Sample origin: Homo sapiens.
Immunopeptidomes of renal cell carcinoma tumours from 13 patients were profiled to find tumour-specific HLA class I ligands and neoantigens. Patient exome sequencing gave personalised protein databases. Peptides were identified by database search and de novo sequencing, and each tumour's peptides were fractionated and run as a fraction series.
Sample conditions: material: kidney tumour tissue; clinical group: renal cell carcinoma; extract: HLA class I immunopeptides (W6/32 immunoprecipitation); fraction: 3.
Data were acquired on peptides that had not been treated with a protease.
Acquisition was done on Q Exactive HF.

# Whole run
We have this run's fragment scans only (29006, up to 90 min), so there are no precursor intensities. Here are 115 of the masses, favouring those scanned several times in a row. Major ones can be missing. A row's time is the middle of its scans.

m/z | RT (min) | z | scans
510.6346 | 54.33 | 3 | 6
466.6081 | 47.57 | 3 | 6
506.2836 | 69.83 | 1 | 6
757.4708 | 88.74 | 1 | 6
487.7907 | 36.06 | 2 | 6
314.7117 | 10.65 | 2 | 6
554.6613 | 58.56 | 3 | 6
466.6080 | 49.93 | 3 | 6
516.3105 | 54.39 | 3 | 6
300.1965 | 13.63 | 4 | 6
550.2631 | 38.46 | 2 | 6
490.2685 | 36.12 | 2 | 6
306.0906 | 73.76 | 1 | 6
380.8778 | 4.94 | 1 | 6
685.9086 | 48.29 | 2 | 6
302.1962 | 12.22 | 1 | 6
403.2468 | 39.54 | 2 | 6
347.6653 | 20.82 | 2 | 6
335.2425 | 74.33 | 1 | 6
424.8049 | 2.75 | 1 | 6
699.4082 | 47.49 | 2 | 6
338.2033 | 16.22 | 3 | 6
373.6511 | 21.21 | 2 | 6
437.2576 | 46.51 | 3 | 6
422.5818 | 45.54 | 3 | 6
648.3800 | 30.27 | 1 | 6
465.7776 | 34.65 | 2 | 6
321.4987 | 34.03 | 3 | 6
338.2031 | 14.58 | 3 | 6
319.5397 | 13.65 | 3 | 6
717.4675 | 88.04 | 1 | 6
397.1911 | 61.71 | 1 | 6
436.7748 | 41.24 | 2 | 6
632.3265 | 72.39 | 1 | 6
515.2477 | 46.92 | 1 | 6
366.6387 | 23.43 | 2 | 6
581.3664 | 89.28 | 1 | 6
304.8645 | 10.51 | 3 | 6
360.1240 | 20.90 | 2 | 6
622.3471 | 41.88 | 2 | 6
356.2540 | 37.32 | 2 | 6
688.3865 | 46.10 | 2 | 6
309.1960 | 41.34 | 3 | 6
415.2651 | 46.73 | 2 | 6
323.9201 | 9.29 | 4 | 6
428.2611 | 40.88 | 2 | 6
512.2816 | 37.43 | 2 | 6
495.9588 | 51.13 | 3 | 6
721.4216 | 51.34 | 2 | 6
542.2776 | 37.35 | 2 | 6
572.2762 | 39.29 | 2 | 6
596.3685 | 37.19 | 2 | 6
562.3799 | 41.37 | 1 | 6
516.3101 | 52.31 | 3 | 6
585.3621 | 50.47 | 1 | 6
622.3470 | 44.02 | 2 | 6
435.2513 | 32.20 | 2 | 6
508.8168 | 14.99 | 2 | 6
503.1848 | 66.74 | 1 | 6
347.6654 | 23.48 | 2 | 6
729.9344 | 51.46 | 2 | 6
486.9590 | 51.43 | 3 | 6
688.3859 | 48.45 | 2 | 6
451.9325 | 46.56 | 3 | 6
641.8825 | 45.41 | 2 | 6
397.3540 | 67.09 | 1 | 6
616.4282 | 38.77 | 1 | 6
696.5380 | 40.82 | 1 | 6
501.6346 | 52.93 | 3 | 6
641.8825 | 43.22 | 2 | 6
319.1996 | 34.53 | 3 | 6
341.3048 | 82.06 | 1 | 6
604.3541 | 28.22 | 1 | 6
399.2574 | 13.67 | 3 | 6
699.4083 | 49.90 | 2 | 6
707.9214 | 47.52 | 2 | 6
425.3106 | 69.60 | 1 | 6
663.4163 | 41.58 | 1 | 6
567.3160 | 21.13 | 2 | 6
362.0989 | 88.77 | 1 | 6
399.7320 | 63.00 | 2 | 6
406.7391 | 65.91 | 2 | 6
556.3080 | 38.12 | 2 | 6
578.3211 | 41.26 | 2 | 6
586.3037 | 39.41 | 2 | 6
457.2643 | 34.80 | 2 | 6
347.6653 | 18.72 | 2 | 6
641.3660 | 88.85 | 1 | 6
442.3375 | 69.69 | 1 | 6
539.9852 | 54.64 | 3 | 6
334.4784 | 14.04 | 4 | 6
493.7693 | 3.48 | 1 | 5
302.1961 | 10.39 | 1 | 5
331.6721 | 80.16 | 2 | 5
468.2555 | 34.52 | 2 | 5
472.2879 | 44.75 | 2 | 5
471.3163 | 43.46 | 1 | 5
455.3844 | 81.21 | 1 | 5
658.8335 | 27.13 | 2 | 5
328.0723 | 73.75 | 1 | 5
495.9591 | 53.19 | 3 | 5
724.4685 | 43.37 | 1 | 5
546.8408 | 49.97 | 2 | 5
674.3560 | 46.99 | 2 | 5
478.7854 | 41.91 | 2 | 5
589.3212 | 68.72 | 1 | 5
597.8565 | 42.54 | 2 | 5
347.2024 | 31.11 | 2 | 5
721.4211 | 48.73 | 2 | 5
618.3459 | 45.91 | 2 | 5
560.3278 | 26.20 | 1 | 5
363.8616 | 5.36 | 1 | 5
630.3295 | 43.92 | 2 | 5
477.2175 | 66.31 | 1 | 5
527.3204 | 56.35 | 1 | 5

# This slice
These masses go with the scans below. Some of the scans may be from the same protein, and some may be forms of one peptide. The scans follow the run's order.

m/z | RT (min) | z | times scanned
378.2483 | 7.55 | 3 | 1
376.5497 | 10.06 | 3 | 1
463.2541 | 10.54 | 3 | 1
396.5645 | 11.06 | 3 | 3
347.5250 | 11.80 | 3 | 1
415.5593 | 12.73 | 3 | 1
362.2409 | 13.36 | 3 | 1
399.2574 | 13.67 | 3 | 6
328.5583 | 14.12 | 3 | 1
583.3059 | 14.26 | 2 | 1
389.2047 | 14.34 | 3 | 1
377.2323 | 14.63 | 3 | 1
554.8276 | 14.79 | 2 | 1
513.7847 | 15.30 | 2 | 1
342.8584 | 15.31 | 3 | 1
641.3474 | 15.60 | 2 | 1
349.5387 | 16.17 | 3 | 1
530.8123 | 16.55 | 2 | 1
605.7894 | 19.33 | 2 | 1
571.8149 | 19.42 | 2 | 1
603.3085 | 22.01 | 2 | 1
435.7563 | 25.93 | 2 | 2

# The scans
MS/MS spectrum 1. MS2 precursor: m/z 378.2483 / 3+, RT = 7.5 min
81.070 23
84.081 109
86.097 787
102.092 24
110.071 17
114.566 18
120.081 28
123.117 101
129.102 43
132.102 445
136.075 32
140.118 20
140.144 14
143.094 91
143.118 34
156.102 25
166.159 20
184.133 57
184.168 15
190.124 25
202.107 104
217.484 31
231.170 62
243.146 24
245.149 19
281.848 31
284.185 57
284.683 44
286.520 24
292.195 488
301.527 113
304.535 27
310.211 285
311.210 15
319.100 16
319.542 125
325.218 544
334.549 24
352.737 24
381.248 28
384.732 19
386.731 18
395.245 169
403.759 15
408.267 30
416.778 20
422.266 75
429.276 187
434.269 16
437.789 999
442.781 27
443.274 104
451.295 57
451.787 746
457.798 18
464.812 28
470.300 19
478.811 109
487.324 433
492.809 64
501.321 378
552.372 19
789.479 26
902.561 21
What each peak is:
ion	m/z
y1 +L	132.102
y2 +V	231.170
b6	789.479
b6 2+	395.245
b7 +I	902.561
b7 2+	451.787
b8 2+ +V	501.321
b4-NH3	552.372
b6-NH3 2+	386.731
b7-H2O 2+	442.781
b7-NH3 2+	443.274
b8-NH3 2+	492.809
immonium K-NH3	84.081
immonium L/I	86.097
immonium Y	136.075
Candidate: RRKKYGIVL
Match probability: 90%
Competing matches: none

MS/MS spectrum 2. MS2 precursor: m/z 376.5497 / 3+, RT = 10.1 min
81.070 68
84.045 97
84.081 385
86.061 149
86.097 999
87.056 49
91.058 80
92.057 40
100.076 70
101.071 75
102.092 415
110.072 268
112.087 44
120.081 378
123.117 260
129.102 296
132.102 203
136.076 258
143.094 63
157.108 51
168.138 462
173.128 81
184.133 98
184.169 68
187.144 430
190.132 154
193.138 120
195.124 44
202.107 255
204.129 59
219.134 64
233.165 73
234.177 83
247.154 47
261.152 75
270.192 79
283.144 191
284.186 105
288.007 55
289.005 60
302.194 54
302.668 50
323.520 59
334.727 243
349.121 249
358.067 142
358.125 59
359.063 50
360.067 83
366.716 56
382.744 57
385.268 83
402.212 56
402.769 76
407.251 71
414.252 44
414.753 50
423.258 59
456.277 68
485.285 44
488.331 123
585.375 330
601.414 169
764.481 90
What each peak is:
ion	m/z
y1 +I	132.102
y2 +S	219.134
b2 +RL	270.192
b3 +H	407.251
b3 2+	204.129
b4 2+ +N	261.152
b3-H2O 2+	195.124
immonium K-NH3	84.081
immonium L/I	86.097
immonium N	87.056
immonium H	110.072
immonium R-NH3	112.087
Candidate: RLHNM(ox)KLSI
Match probability: 99%
Competing matches: none

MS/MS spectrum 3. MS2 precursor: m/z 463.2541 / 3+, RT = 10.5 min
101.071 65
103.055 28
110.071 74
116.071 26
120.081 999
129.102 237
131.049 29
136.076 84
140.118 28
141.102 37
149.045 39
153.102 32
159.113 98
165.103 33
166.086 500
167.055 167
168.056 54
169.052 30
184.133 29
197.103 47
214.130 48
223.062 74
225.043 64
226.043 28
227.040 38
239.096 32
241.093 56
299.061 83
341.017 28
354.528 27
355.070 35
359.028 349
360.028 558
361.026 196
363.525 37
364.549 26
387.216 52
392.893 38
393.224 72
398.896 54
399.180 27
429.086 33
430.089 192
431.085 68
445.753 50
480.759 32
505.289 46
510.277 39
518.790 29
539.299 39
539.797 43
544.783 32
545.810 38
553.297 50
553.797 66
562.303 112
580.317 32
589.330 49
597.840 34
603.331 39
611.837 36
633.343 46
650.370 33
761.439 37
What each peak is:
ion	m/z
y1 +F	166.086
b2 +GR	214.130
b4 +YK	505.289
b5 +Q	633.343
b6 +K	761.439
b8 2+ +FQ	518.790
b9 2+ +S	562.303
b10 2+ +V	611.837
b2-NH3	197.103
b7-H2O 2+	445.753
b8-NH3 2+	510.277
b9-H2O 2+	553.297
immonium Q	101.071
immonium F	120.081
immonium Y	136.076
b9-H2O 2+ M+1	553.797
Candidate: GRYKQKFQSVF
Match probability: 99%
Competing matches: none

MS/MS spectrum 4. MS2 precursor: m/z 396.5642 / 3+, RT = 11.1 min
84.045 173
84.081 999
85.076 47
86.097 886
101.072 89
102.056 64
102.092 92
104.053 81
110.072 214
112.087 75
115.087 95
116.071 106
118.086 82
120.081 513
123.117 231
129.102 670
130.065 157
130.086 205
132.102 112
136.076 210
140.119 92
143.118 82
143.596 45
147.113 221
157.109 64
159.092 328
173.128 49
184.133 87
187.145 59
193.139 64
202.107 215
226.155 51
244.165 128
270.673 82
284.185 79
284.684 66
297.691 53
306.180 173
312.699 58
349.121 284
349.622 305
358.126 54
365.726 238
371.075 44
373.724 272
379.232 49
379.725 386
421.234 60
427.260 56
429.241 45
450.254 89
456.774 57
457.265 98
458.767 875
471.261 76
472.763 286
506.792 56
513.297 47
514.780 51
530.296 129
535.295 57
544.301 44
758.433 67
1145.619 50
What each peak is:
ion	m/z
y1 +K	147.113
y2 +P	244.165
b4 2+	270.673
b6 +FA	758.433
b6 2+	379.725
b7 2+ +W	472.763
y1-H2O	129.102
y1-NH3	130.086
y2-H2O	226.155
immonium K-NH3	84.081
immonium L/I	86.097
immonium R-NH3	112.087
immonium F	120.081
immonium W	159.092
Candidate: RINRFAWPK
Match probability: 99%
Competing matches: none

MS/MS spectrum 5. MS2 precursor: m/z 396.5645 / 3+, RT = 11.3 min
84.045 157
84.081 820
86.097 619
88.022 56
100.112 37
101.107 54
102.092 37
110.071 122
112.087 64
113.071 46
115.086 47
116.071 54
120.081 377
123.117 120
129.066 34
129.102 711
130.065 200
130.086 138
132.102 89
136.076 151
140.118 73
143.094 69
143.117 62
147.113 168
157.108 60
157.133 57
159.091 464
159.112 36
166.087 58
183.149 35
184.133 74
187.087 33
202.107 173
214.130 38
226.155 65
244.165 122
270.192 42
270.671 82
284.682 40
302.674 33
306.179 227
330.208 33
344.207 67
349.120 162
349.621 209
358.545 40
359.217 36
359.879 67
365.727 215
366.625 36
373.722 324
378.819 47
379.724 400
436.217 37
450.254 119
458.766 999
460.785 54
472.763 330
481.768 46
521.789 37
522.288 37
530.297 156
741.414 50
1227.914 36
Same precursor as scan 4 and at about the same time. Recurring here: that scan's b4 2+, b6 2+, b7 2+, y1 and y2.
What each peak is:
ion	m/z
y1 +K	147.113
y2 +P	244.165
b2 +RI	270.192
b4 2+ +NR	270.671
b5 2+ +F	344.207
b6 2+ +A	379.724
b7 2+ +W	472.763
y1-H2O	129.102
y1-NH3	130.086
y2-H2O	226.155
b6-NH3	741.414
immonium K-NH3	84.081
immonium L/I	86.097
immonium K	101.107
immonium R-NH3	112.087
immonium F	120.081
immonium W	159.091
Candidate: RINRFAWPK
Match probability: 99%
Competing matches: none

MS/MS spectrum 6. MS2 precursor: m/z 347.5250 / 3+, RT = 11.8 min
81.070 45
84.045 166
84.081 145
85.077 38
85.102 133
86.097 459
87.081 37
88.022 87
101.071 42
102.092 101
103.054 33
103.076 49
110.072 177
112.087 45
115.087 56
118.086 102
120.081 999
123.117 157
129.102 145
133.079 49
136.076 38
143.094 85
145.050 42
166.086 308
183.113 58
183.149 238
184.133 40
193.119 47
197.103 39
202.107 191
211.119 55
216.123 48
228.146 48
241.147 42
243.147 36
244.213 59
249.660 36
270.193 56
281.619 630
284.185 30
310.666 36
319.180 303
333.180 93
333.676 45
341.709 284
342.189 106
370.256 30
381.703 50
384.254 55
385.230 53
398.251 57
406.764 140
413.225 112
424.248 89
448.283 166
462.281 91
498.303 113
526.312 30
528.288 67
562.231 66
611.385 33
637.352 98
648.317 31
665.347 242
What each peak is:
ion	m/z
y1 +F	166.086
b5	528.288
b6 +H	665.347
b6 2+	333.180
b7 2+ +P	381.703
b2-NH3	197.103
b6-NH3	648.317
a6	637.352
immonium L/I	86.097
immonium H	110.072
immonium R-NH3	112.087
immonium F	120.081
Candidate: GRLNSHPIF
Match probability: 90%
Competing matches: none

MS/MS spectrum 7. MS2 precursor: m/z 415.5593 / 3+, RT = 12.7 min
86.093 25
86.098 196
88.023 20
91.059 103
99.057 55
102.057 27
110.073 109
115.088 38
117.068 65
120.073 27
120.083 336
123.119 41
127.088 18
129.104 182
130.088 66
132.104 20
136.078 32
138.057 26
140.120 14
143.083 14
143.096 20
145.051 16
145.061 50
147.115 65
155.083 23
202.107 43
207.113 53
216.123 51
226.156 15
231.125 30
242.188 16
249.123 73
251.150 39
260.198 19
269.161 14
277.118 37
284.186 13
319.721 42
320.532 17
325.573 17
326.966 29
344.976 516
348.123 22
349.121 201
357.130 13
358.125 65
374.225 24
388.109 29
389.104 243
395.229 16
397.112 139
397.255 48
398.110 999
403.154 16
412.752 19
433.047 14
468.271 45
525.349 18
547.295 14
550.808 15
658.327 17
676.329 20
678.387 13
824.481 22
What each peak is:
ion	m/z
y1 +K	147.115
y2 +L	260.198
y3 +H	397.255
y4 +K	525.349
y5 2+ +L	319.721
y7 2+ +AD	412.752
y9 2+ +FE	550.808
b2 +GS	145.061
y1-NH3	130.088
y2-H2O	242.188
y8-H2O 2+	468.271
a2	117.068
immonium L/I	86.098
immonium H	110.073
immonium F	120.083
Candidate: GSFEADLKHLK
Match probability: 99%
Competing matches: none

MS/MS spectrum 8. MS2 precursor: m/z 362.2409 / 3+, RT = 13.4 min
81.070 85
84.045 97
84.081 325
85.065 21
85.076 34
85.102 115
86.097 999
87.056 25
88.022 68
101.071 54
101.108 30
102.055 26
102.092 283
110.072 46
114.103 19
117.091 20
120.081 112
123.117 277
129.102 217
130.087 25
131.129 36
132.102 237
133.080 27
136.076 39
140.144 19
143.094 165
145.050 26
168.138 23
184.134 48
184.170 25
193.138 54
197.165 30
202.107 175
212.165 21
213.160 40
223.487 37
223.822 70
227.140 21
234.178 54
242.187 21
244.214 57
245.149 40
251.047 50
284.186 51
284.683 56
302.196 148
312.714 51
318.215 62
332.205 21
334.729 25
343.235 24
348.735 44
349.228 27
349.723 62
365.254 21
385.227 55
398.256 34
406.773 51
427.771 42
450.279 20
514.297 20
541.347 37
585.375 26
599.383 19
What each peak is:
ion	m/z
y1 +L	132.102
b2 +KL	242.187
b3 +T	343.235
b5 +KQ	599.383
a1	101.108
immonium Q-NH3	84.045
immonium K-NH3	84.081
immonium L/I	86.097
immonium Q	101.071
Candidate: KLTKQQLIL
Match probability: 90%
Competing matches: none

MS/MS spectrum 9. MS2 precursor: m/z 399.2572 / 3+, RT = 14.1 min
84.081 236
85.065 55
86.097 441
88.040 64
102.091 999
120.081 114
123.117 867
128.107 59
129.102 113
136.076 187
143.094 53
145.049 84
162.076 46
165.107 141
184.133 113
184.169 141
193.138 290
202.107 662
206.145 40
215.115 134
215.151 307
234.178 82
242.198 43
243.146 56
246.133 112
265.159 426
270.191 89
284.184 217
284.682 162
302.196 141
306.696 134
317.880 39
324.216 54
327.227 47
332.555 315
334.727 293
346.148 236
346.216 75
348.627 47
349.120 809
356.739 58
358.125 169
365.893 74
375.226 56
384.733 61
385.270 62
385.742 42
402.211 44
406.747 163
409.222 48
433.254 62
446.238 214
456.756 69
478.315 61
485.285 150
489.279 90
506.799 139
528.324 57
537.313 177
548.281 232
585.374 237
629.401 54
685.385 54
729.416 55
What each peak is: no assignments
Candidate: not identified

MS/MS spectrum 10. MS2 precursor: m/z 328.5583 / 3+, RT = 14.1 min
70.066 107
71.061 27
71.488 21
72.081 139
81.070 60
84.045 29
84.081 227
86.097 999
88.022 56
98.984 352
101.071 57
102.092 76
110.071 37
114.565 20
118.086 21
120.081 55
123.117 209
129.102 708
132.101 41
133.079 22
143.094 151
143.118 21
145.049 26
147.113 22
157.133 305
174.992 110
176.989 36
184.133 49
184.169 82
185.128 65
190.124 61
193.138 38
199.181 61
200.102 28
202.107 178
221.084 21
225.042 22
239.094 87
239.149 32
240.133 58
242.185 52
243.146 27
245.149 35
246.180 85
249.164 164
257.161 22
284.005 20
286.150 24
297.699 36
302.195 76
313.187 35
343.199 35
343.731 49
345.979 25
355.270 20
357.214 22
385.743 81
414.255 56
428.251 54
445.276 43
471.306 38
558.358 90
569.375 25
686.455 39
What each peak is:
ion	m/z
y1 +V	118.086
y2 +K	246.180
y4 +AQ	445.276
y5 +L	558.358
y6 +K	686.455
y6 2+	343.731
b2 +AL	185.128
y3-NH3	357.214
y4-NH3	428.251
a2	157.133
internal LAQ	313.187
internal LLK	355.270
immonium V	72.081
immonium Q-NH3	84.045
immonium K-NH3	84.081
immonium L/I	86.097
immonium Q	101.071
Candidate: ALLKLAQKV
Match probability: 99%
Competing matches: none

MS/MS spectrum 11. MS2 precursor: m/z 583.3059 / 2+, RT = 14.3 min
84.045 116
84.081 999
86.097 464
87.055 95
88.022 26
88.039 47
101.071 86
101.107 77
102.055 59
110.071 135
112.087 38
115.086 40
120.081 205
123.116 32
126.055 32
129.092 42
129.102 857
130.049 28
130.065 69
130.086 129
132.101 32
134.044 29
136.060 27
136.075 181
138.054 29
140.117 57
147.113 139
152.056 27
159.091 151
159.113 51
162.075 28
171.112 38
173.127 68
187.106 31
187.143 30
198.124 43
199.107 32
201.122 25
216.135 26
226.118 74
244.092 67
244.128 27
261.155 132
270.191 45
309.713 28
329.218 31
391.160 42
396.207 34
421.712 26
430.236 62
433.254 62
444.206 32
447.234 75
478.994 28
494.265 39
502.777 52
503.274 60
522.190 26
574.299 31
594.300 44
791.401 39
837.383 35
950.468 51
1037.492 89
What each peak is:
ion	m/z
y1 +K	147.113
y2 +N	261.155
y3 +W	447.234
y4 +F	594.300
y6 +NE	837.383
y7 +I	950.468
y8 +S	1037.492
b2 +KS	216.135
b3 +I	329.218
y1-H2O	129.102
y1-NH3	130.086
y2-NH3	244.128
b2-H2O	198.124
b2-NH3	199.107
a1	101.107
prec-H2O 2+	574.299
internal NEF	391.160
internal SINE	444.206
immonium E-H2O	84.045
immonium K-NH3	84.081
immonium L/I	86.097
immonium N	87.055
immonium E	102.055
immonium F	120.081
immonium W	159.091
Candidate: KSINEFWNK
Match probability: 99%
Competing matches: none

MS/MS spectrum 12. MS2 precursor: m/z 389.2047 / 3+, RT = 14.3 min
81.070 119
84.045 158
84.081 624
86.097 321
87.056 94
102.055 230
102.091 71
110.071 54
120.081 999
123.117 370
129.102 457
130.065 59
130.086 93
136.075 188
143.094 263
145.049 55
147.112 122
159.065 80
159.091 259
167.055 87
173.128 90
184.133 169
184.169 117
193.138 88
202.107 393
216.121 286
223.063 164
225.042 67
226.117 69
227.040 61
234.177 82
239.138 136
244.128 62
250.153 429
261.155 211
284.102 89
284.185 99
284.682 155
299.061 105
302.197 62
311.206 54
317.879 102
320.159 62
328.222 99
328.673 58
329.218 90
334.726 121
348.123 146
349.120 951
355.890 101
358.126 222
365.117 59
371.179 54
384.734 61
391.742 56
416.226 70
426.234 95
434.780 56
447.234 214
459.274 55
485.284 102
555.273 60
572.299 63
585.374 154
Same neutral mass as scan 11, in a different charge state and at about the same time. Shared peaks include that scan's b3, y1, y2 and y3.
What each peak is:
ion	m/z
y1 +K	147.112
y2 +N	261.155
y3 +W	447.234
b3 +KSI	329.218
b5 +NE	572.299
y1-H2O	129.102
y1-NH3	130.086
y2-NH3	244.128
b3-H2O	311.206
b4-NH3	426.234
b5-NH3	555.273
immonium E-H2O	84.045
immonium K-NH3	84.081
immonium L/I	86.097
immonium N	87.056
immonium E	102.055
immonium F	120.081
immonium W	159.091
Candidate: KSINEFWNK
Match probability: 99%
Competing matches: none

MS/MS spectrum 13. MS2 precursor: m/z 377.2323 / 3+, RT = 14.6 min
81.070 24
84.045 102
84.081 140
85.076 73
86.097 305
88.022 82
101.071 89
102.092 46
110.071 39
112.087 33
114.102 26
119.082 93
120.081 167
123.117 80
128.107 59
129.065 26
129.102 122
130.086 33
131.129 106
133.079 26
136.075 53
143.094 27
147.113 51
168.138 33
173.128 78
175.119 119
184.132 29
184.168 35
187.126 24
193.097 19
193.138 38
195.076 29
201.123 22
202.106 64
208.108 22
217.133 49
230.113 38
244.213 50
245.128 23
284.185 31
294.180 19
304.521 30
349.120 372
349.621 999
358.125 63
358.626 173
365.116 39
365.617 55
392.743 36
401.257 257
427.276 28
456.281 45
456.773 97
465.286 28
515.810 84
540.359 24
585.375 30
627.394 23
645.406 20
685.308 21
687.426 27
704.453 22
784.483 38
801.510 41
What each peak is:
ion	m/z
y1 +R	175.119
y5	704.453
y6 +P	801.510
y6 2+	401.257
y7 2+ +Q	465.286
y8 2+ +T	515.810
b2 +VT	201.123
y3-NH3	427.276
y4-NH3	540.359
y5-NH3	687.426
y6-NH3	784.483
y6-NH3 2+	392.743
y7-NH3 2+	456.773
a2	173.128
internal PFILR	627.394
immonium Q-NH3	84.045
immonium L/I	86.097
immonium Q	101.071
immonium R-NH3	112.087
immonium F	120.081
Candidate: VTQPFILRR
Match probability: 99%
Competing matches: none

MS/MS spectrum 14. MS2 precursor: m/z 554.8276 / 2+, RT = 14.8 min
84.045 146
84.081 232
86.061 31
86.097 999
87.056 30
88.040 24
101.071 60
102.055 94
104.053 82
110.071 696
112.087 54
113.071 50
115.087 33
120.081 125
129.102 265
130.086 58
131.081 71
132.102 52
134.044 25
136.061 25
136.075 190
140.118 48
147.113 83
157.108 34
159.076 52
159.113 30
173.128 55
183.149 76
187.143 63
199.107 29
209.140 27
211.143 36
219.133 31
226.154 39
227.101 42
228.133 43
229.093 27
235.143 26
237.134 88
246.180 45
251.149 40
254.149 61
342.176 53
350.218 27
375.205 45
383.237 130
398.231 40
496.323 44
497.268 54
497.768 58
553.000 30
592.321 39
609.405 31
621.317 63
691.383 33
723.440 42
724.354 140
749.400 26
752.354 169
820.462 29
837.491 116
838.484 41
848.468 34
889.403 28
What each peak is:
ion	m/z
y1 +K	147.113
y2 +V	246.180
y3 +H	383.237
y4 +I	496.323
y5 +L	609.405
y7 +NN	837.491
b2 +GT	159.076
y1-H2O	129.102
y1-NH3	130.086
y7-NH3	820.462
b3-H2O	254.149
a2	131.081
internal HV-CO	209.140
internal IN	228.133
internal NN	229.093
internal HV	237.134
internal IH	251.149
internal INN	342.176
internal IHV	350.218
immonium K-NH3	84.081
immonium L/I	86.097
immonium N	87.056
immonium H	110.071
Candidate: GTINNLIHVK
Match probability: 99%
Competing matches: none

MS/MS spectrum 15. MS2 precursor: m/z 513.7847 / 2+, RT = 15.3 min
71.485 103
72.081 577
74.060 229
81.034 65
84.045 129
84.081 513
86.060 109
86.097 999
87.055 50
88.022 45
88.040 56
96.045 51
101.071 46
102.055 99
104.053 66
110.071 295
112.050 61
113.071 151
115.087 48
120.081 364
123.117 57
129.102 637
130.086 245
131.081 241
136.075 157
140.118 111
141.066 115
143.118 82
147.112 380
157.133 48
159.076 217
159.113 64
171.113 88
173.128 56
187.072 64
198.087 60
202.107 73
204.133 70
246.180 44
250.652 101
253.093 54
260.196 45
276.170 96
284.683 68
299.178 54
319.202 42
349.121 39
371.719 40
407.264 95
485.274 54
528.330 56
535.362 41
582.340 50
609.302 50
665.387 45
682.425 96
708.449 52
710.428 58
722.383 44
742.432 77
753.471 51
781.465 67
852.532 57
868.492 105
What each peak is:
ion	m/z
y1 +K	147.112
y2 +L	260.196
y3 +F	407.264
y4 +K	535.362
y5 +F	682.425
y7 +GE	868.492
y8 2+ +T	485.274
b2 +GT	159.076
y1-H2O	129.102
y1-NH3	130.086
b2-H2O	141.066
b3-H2O	198.087
a2	131.081
immonium T	74.060
immonium E-H2O	84.045
immonium K-NH3	84.081
immonium L/I	86.097
immonium E	102.055
immonium F	120.081
Candidate: GTGEFKFLK
Match probability: 99%
Competing matches: none

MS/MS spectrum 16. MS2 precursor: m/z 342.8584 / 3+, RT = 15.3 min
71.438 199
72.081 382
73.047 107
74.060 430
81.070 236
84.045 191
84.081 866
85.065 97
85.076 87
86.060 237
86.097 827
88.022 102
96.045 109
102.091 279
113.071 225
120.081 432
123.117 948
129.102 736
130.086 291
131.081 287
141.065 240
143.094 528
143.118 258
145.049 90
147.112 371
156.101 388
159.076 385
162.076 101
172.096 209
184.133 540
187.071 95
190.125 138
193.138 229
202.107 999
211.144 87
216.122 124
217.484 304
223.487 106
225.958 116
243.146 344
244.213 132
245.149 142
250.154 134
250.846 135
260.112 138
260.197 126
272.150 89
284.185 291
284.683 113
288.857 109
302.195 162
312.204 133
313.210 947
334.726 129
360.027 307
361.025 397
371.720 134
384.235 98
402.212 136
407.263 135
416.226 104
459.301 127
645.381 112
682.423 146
The same neutral mass as scan 15, at another charge and at about the same time. Shared peaks include scan 15's b2, y1, y2, y3 and y5.
What each peak is:
ion	m/z
y1 +K	147.112
y1 2+	74.060
y2 +L	260.197
y3 +F	407.263
y5 +FK	682.423
b2 +GT	159.076
y1-H2O	129.102
y1-NH3	130.086
b2-H2O	141.065
a2	131.081
immonium E-H2O	84.045
immonium K-NH3	84.081
immonium L/I	86.097
immonium F	120.081
Candidate: GTGEFKFLK
Match probability: 98%
Competing matches: none

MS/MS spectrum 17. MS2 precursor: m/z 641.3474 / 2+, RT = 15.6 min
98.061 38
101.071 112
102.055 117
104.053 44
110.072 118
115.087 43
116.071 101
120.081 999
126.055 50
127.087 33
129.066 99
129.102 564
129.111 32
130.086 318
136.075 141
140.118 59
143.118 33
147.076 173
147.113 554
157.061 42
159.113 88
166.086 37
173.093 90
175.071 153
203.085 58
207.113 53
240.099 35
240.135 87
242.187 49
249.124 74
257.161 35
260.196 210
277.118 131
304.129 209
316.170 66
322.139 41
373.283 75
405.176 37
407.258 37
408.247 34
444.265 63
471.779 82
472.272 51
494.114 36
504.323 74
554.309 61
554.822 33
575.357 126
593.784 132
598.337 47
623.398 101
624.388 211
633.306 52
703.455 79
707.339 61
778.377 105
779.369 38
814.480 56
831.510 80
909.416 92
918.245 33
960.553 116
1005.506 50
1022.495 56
What each peak is:
ion	m/z
y1 +K	147.113
y2 +L	260.196
y3 +L	373.283
y4 +M	504.323
y5 +A	575.357
y6 +K	703.455
y7 +Q	831.510
y8 +E	960.553
y9 2+ +F	554.309
b2 +SS	175.071
b3 +F	322.139
b6 +EQK	707.339
b7 +A	778.377
b8 +M	909.416
b9 +L	1022.495
y1-H2O	129.102
y1-NH3	130.086
y2-H2O	242.187
y7-NH3	814.480
y8-H2O 2+	471.779
y8-NH3 2+	472.272
b2-H2O	157.061
b3-H2O	304.129
a2	147.076
internal AM	203.085
internal FE-CO	249.124
internal QK	257.161
internal FE	277.118
internal AML	316.170
internal FEQ	405.176
internal KAML	444.265
immonium Q	101.071
immonium E	102.055
immonium M	104.053
immonium F	120.081
Candidate: SSFEQKAMLLK
Match probability: 99%
Competing matches: none

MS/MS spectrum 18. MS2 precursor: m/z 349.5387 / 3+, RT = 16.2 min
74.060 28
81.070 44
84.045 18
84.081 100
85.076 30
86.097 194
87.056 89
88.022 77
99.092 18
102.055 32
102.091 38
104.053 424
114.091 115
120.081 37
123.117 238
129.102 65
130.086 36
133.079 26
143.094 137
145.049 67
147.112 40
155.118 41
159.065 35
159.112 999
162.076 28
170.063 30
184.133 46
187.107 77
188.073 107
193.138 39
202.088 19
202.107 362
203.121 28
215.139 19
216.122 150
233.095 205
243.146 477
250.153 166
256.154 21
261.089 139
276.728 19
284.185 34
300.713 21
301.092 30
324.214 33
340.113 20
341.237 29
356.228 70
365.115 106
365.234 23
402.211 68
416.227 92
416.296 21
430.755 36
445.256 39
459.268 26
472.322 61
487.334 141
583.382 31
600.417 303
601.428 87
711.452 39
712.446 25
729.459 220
What each peak is:
ion	m/z
y1 +K	147.112
y1 2+	74.060
y3 +RL	416.296
y4 +A	487.334
y5 +L	600.417
y5 2+	300.713
y6 +E	729.459
y6 2+	365.234
y7 2+ +M	430.755
b2 +SV	187.107
y1-H2O	129.102
y1-NH3	130.086
y6-H2O	711.452
y6-H2O 2+	356.228
a2	159.112
internal ME-CO	233.095
internal ME	261.089
immonium E-H2O	84.045
immonium K-NH3	84.081
immonium L/I	86.097
immonium E	102.055
immonium M	104.053
Candidate: SVMELARLK
Match probability: 99%
Competing matches: none

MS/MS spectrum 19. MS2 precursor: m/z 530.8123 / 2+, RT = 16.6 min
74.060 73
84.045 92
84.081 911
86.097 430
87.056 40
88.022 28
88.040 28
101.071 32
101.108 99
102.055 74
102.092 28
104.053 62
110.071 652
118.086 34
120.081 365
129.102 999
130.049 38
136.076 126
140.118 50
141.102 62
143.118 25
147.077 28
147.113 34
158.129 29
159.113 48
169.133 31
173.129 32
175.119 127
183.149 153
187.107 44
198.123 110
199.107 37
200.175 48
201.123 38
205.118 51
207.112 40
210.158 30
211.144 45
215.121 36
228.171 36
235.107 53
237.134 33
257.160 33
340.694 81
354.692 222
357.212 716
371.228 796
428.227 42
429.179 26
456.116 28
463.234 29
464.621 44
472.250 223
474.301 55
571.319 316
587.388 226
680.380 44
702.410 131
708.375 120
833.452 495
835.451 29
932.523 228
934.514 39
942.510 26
What each peak is:
ion	m/z
y1 +R	175.119
y4 +SIV	474.301
y5 +L	587.388
y6 +D	702.410
y7 +M	833.452
y8 +V	932.523
b2 +KV	228.171
y2-NH3	257.160
b2-H2O	210.158
b2-NH3	211.144
a1	101.108
a2	200.175
immonium K-NH3	84.081
immonium L/I	86.097
immonium D	88.040
immonium M	104.053
Candidate: KVMDLSIVR
Match probability: 99%
Competing matches: none

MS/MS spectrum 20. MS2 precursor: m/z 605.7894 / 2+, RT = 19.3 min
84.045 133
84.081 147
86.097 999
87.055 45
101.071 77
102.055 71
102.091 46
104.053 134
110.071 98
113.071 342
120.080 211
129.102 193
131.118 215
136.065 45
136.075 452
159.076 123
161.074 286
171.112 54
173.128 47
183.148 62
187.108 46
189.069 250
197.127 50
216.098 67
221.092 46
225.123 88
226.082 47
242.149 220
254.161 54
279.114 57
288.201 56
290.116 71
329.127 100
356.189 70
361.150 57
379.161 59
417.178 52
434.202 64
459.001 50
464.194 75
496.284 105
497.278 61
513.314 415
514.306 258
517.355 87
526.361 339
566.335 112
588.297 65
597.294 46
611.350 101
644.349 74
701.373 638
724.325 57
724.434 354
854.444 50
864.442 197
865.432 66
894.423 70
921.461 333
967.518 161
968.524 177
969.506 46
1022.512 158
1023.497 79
What each peak is:
ion	m/z
y4	513.314
y5 +M	644.349
y6 +G	701.373
y7 +Y	864.442
y8 +G	921.461
y9 +T	1022.512
b2 +GM	189.069
b3 +T	290.116
y2-H2O	242.149
y4-NH3	496.284
b4-H2O	329.127
a2	161.074
internal TG	159.076
internal GY	221.092
internal PR	254.161
internal TGYG	379.161
immonium Q-NH3	84.045
immonium L/I	86.097
immonium Q	101.071
immonium M	104.053
immonium Y	136.075
Candidate: GMTGYGMPRQI
Match probability: 99%
Competing matches: none

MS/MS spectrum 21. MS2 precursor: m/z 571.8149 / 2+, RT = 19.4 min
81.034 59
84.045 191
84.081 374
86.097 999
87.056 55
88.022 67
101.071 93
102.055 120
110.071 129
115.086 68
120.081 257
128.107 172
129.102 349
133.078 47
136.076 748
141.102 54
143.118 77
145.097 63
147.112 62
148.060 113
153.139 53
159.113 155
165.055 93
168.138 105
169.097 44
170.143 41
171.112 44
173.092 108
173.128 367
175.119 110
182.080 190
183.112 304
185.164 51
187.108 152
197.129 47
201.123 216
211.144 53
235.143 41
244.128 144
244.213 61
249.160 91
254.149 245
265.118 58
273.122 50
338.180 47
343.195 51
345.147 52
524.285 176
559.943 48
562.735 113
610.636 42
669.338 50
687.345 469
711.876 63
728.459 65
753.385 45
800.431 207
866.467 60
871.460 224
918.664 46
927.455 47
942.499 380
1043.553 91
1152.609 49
What each peak is:
ion	m/z
y1 +R	175.119
y2 +Y	338.180
y4 +SV	524.285
y5 +Y	687.345
y6 +L	800.431
y7 +A	871.460
y8 +A	942.499
y9 +T	1043.553
b2 +VT	201.123
b4 +AA	343.195
y5-H2O	669.338
b2-H2O	183.112
b3-H2O	254.149
a2	173.128
internal TA-CO	145.097
internal SV-CO	159.113
internal SV-H2O	169.097
internal TA	173.092
internal SV	187.108
internal TAA	244.128
immonium L/I	86.097
immonium Y	136.076
Candidate: VTAALYSVYR
Match probability: 99%
Competing matches: none

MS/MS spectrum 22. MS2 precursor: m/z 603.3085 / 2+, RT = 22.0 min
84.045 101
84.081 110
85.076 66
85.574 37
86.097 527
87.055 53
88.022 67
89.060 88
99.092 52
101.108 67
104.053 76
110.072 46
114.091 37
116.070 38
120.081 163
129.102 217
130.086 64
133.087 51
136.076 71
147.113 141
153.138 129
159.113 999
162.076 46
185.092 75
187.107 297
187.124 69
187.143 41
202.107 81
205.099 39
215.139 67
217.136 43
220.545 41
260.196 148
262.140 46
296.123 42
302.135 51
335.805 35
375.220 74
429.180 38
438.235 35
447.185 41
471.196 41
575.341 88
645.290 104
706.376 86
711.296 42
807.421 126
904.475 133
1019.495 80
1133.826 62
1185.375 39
What each peak is:
ion	m/z
y1 +K	147.113
y2 +L	260.196
y3 +D	375.220
y5 +SI	575.341
y6 +M	706.376
y7 +T	807.421
y8 +P	904.475
y9 +D	1019.495
b2 +SV	187.107
b3 +D	302.135
y1-H2O	129.102
y1-NH3	130.086
a2	159.113
internal PTMSID	645.290
immonium K-NH3	84.081
immonium L/I	86.097
immonium K	101.108
immonium M	104.053
Candidate: SVDPTMSIDLK
Match probability: 99%
Competing matches: none

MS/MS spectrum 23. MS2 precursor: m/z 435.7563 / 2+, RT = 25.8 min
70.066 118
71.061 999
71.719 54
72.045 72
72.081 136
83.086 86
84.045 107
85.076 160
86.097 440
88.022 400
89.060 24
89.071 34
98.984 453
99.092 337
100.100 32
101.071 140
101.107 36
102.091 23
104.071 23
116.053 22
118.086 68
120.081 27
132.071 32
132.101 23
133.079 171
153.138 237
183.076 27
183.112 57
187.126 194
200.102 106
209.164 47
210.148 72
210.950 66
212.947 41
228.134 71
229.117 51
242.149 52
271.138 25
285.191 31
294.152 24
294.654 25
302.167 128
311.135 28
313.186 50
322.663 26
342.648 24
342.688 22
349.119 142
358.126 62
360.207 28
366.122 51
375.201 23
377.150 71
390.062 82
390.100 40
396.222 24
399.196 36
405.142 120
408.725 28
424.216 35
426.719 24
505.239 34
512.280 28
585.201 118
What each peak is:
ion	m/z
y1 +V	118.086
b2 +AQ	200.102
b3 +A	271.138
b5 +GA	399.196
b6 +L	512.280
y2-H2O	228.134
y2-NH3	229.117
b2-NH3	183.076
b4-NH3	311.135
immonium V	72.081
immonium Q-NH3	84.045
immonium L/I	86.097
immonium Q	101.071
Candidate: AQAGALLQV
Match probability: 90%
Competing matches: none

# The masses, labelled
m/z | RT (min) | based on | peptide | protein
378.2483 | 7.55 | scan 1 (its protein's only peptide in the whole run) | RRKKYGIVL | GTF2F1 (rests on one peptide)
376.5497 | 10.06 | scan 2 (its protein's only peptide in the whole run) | RLHNM(ox)KLSI | SPG11 (rests on one peptide)
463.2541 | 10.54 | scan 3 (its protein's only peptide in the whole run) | GRYKQKFQSVF | C1QC (rests on one peptide)
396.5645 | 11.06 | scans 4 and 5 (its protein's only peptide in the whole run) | RINRFAWPK | EPB41L1 (or a close relative) (rests on one peptide)
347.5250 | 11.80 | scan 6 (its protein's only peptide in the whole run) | GRLNSHPIF | IGF2R (rests on one peptide)
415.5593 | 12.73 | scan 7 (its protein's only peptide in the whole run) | GSFEADLKHLK | MTHFR (rests on one peptide)
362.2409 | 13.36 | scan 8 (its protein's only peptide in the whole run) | KLTKQQLIL | PSMD8 (rests on one peptide)
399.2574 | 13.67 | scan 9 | no label | -
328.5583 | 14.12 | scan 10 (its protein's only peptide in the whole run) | ALLKLAQKV | C2 (rests on one peptide)
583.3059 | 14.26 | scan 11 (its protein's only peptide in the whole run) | KSINEFWNK | SPC25 (rests on one peptide)
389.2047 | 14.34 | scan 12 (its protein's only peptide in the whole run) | KSINEFWNK | SPC25 (rests on one peptide)
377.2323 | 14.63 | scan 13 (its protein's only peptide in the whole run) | VTQPFILRR | EP400 (rests on one peptide)
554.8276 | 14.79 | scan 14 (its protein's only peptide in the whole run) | GTINNLIHVK | PRKAB2 (rests on one peptide)
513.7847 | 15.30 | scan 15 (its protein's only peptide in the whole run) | GTGEFKFLK | PCDHB4 (rests on one peptide)
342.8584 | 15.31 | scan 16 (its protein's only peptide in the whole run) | GTGEFKFLK | PCDHB4 (rests on one peptide)
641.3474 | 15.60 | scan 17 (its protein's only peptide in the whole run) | SSFEQKAMLLK | DOP1B (rests on one peptide)
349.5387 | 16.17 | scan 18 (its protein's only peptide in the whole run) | SVMELARLK | CNPPD1 (rests on one peptide)
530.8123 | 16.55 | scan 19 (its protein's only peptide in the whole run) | KVMDLSIVR | NFKB2 (rests on one peptide)
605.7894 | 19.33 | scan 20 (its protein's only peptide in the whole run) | GMTGYGMPRQI | TAGLN2 (or a close relative) (rests on one peptide)
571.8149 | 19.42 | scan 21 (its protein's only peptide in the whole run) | VTAALYSVYR | MUL1 (rests on one peptide)
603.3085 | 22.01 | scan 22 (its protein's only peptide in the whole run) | SVDPTMSIDLK | MGA (rests on one peptide)
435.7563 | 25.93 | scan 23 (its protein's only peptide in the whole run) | AQAGALLQV | OBSL1 (rests on one peptide)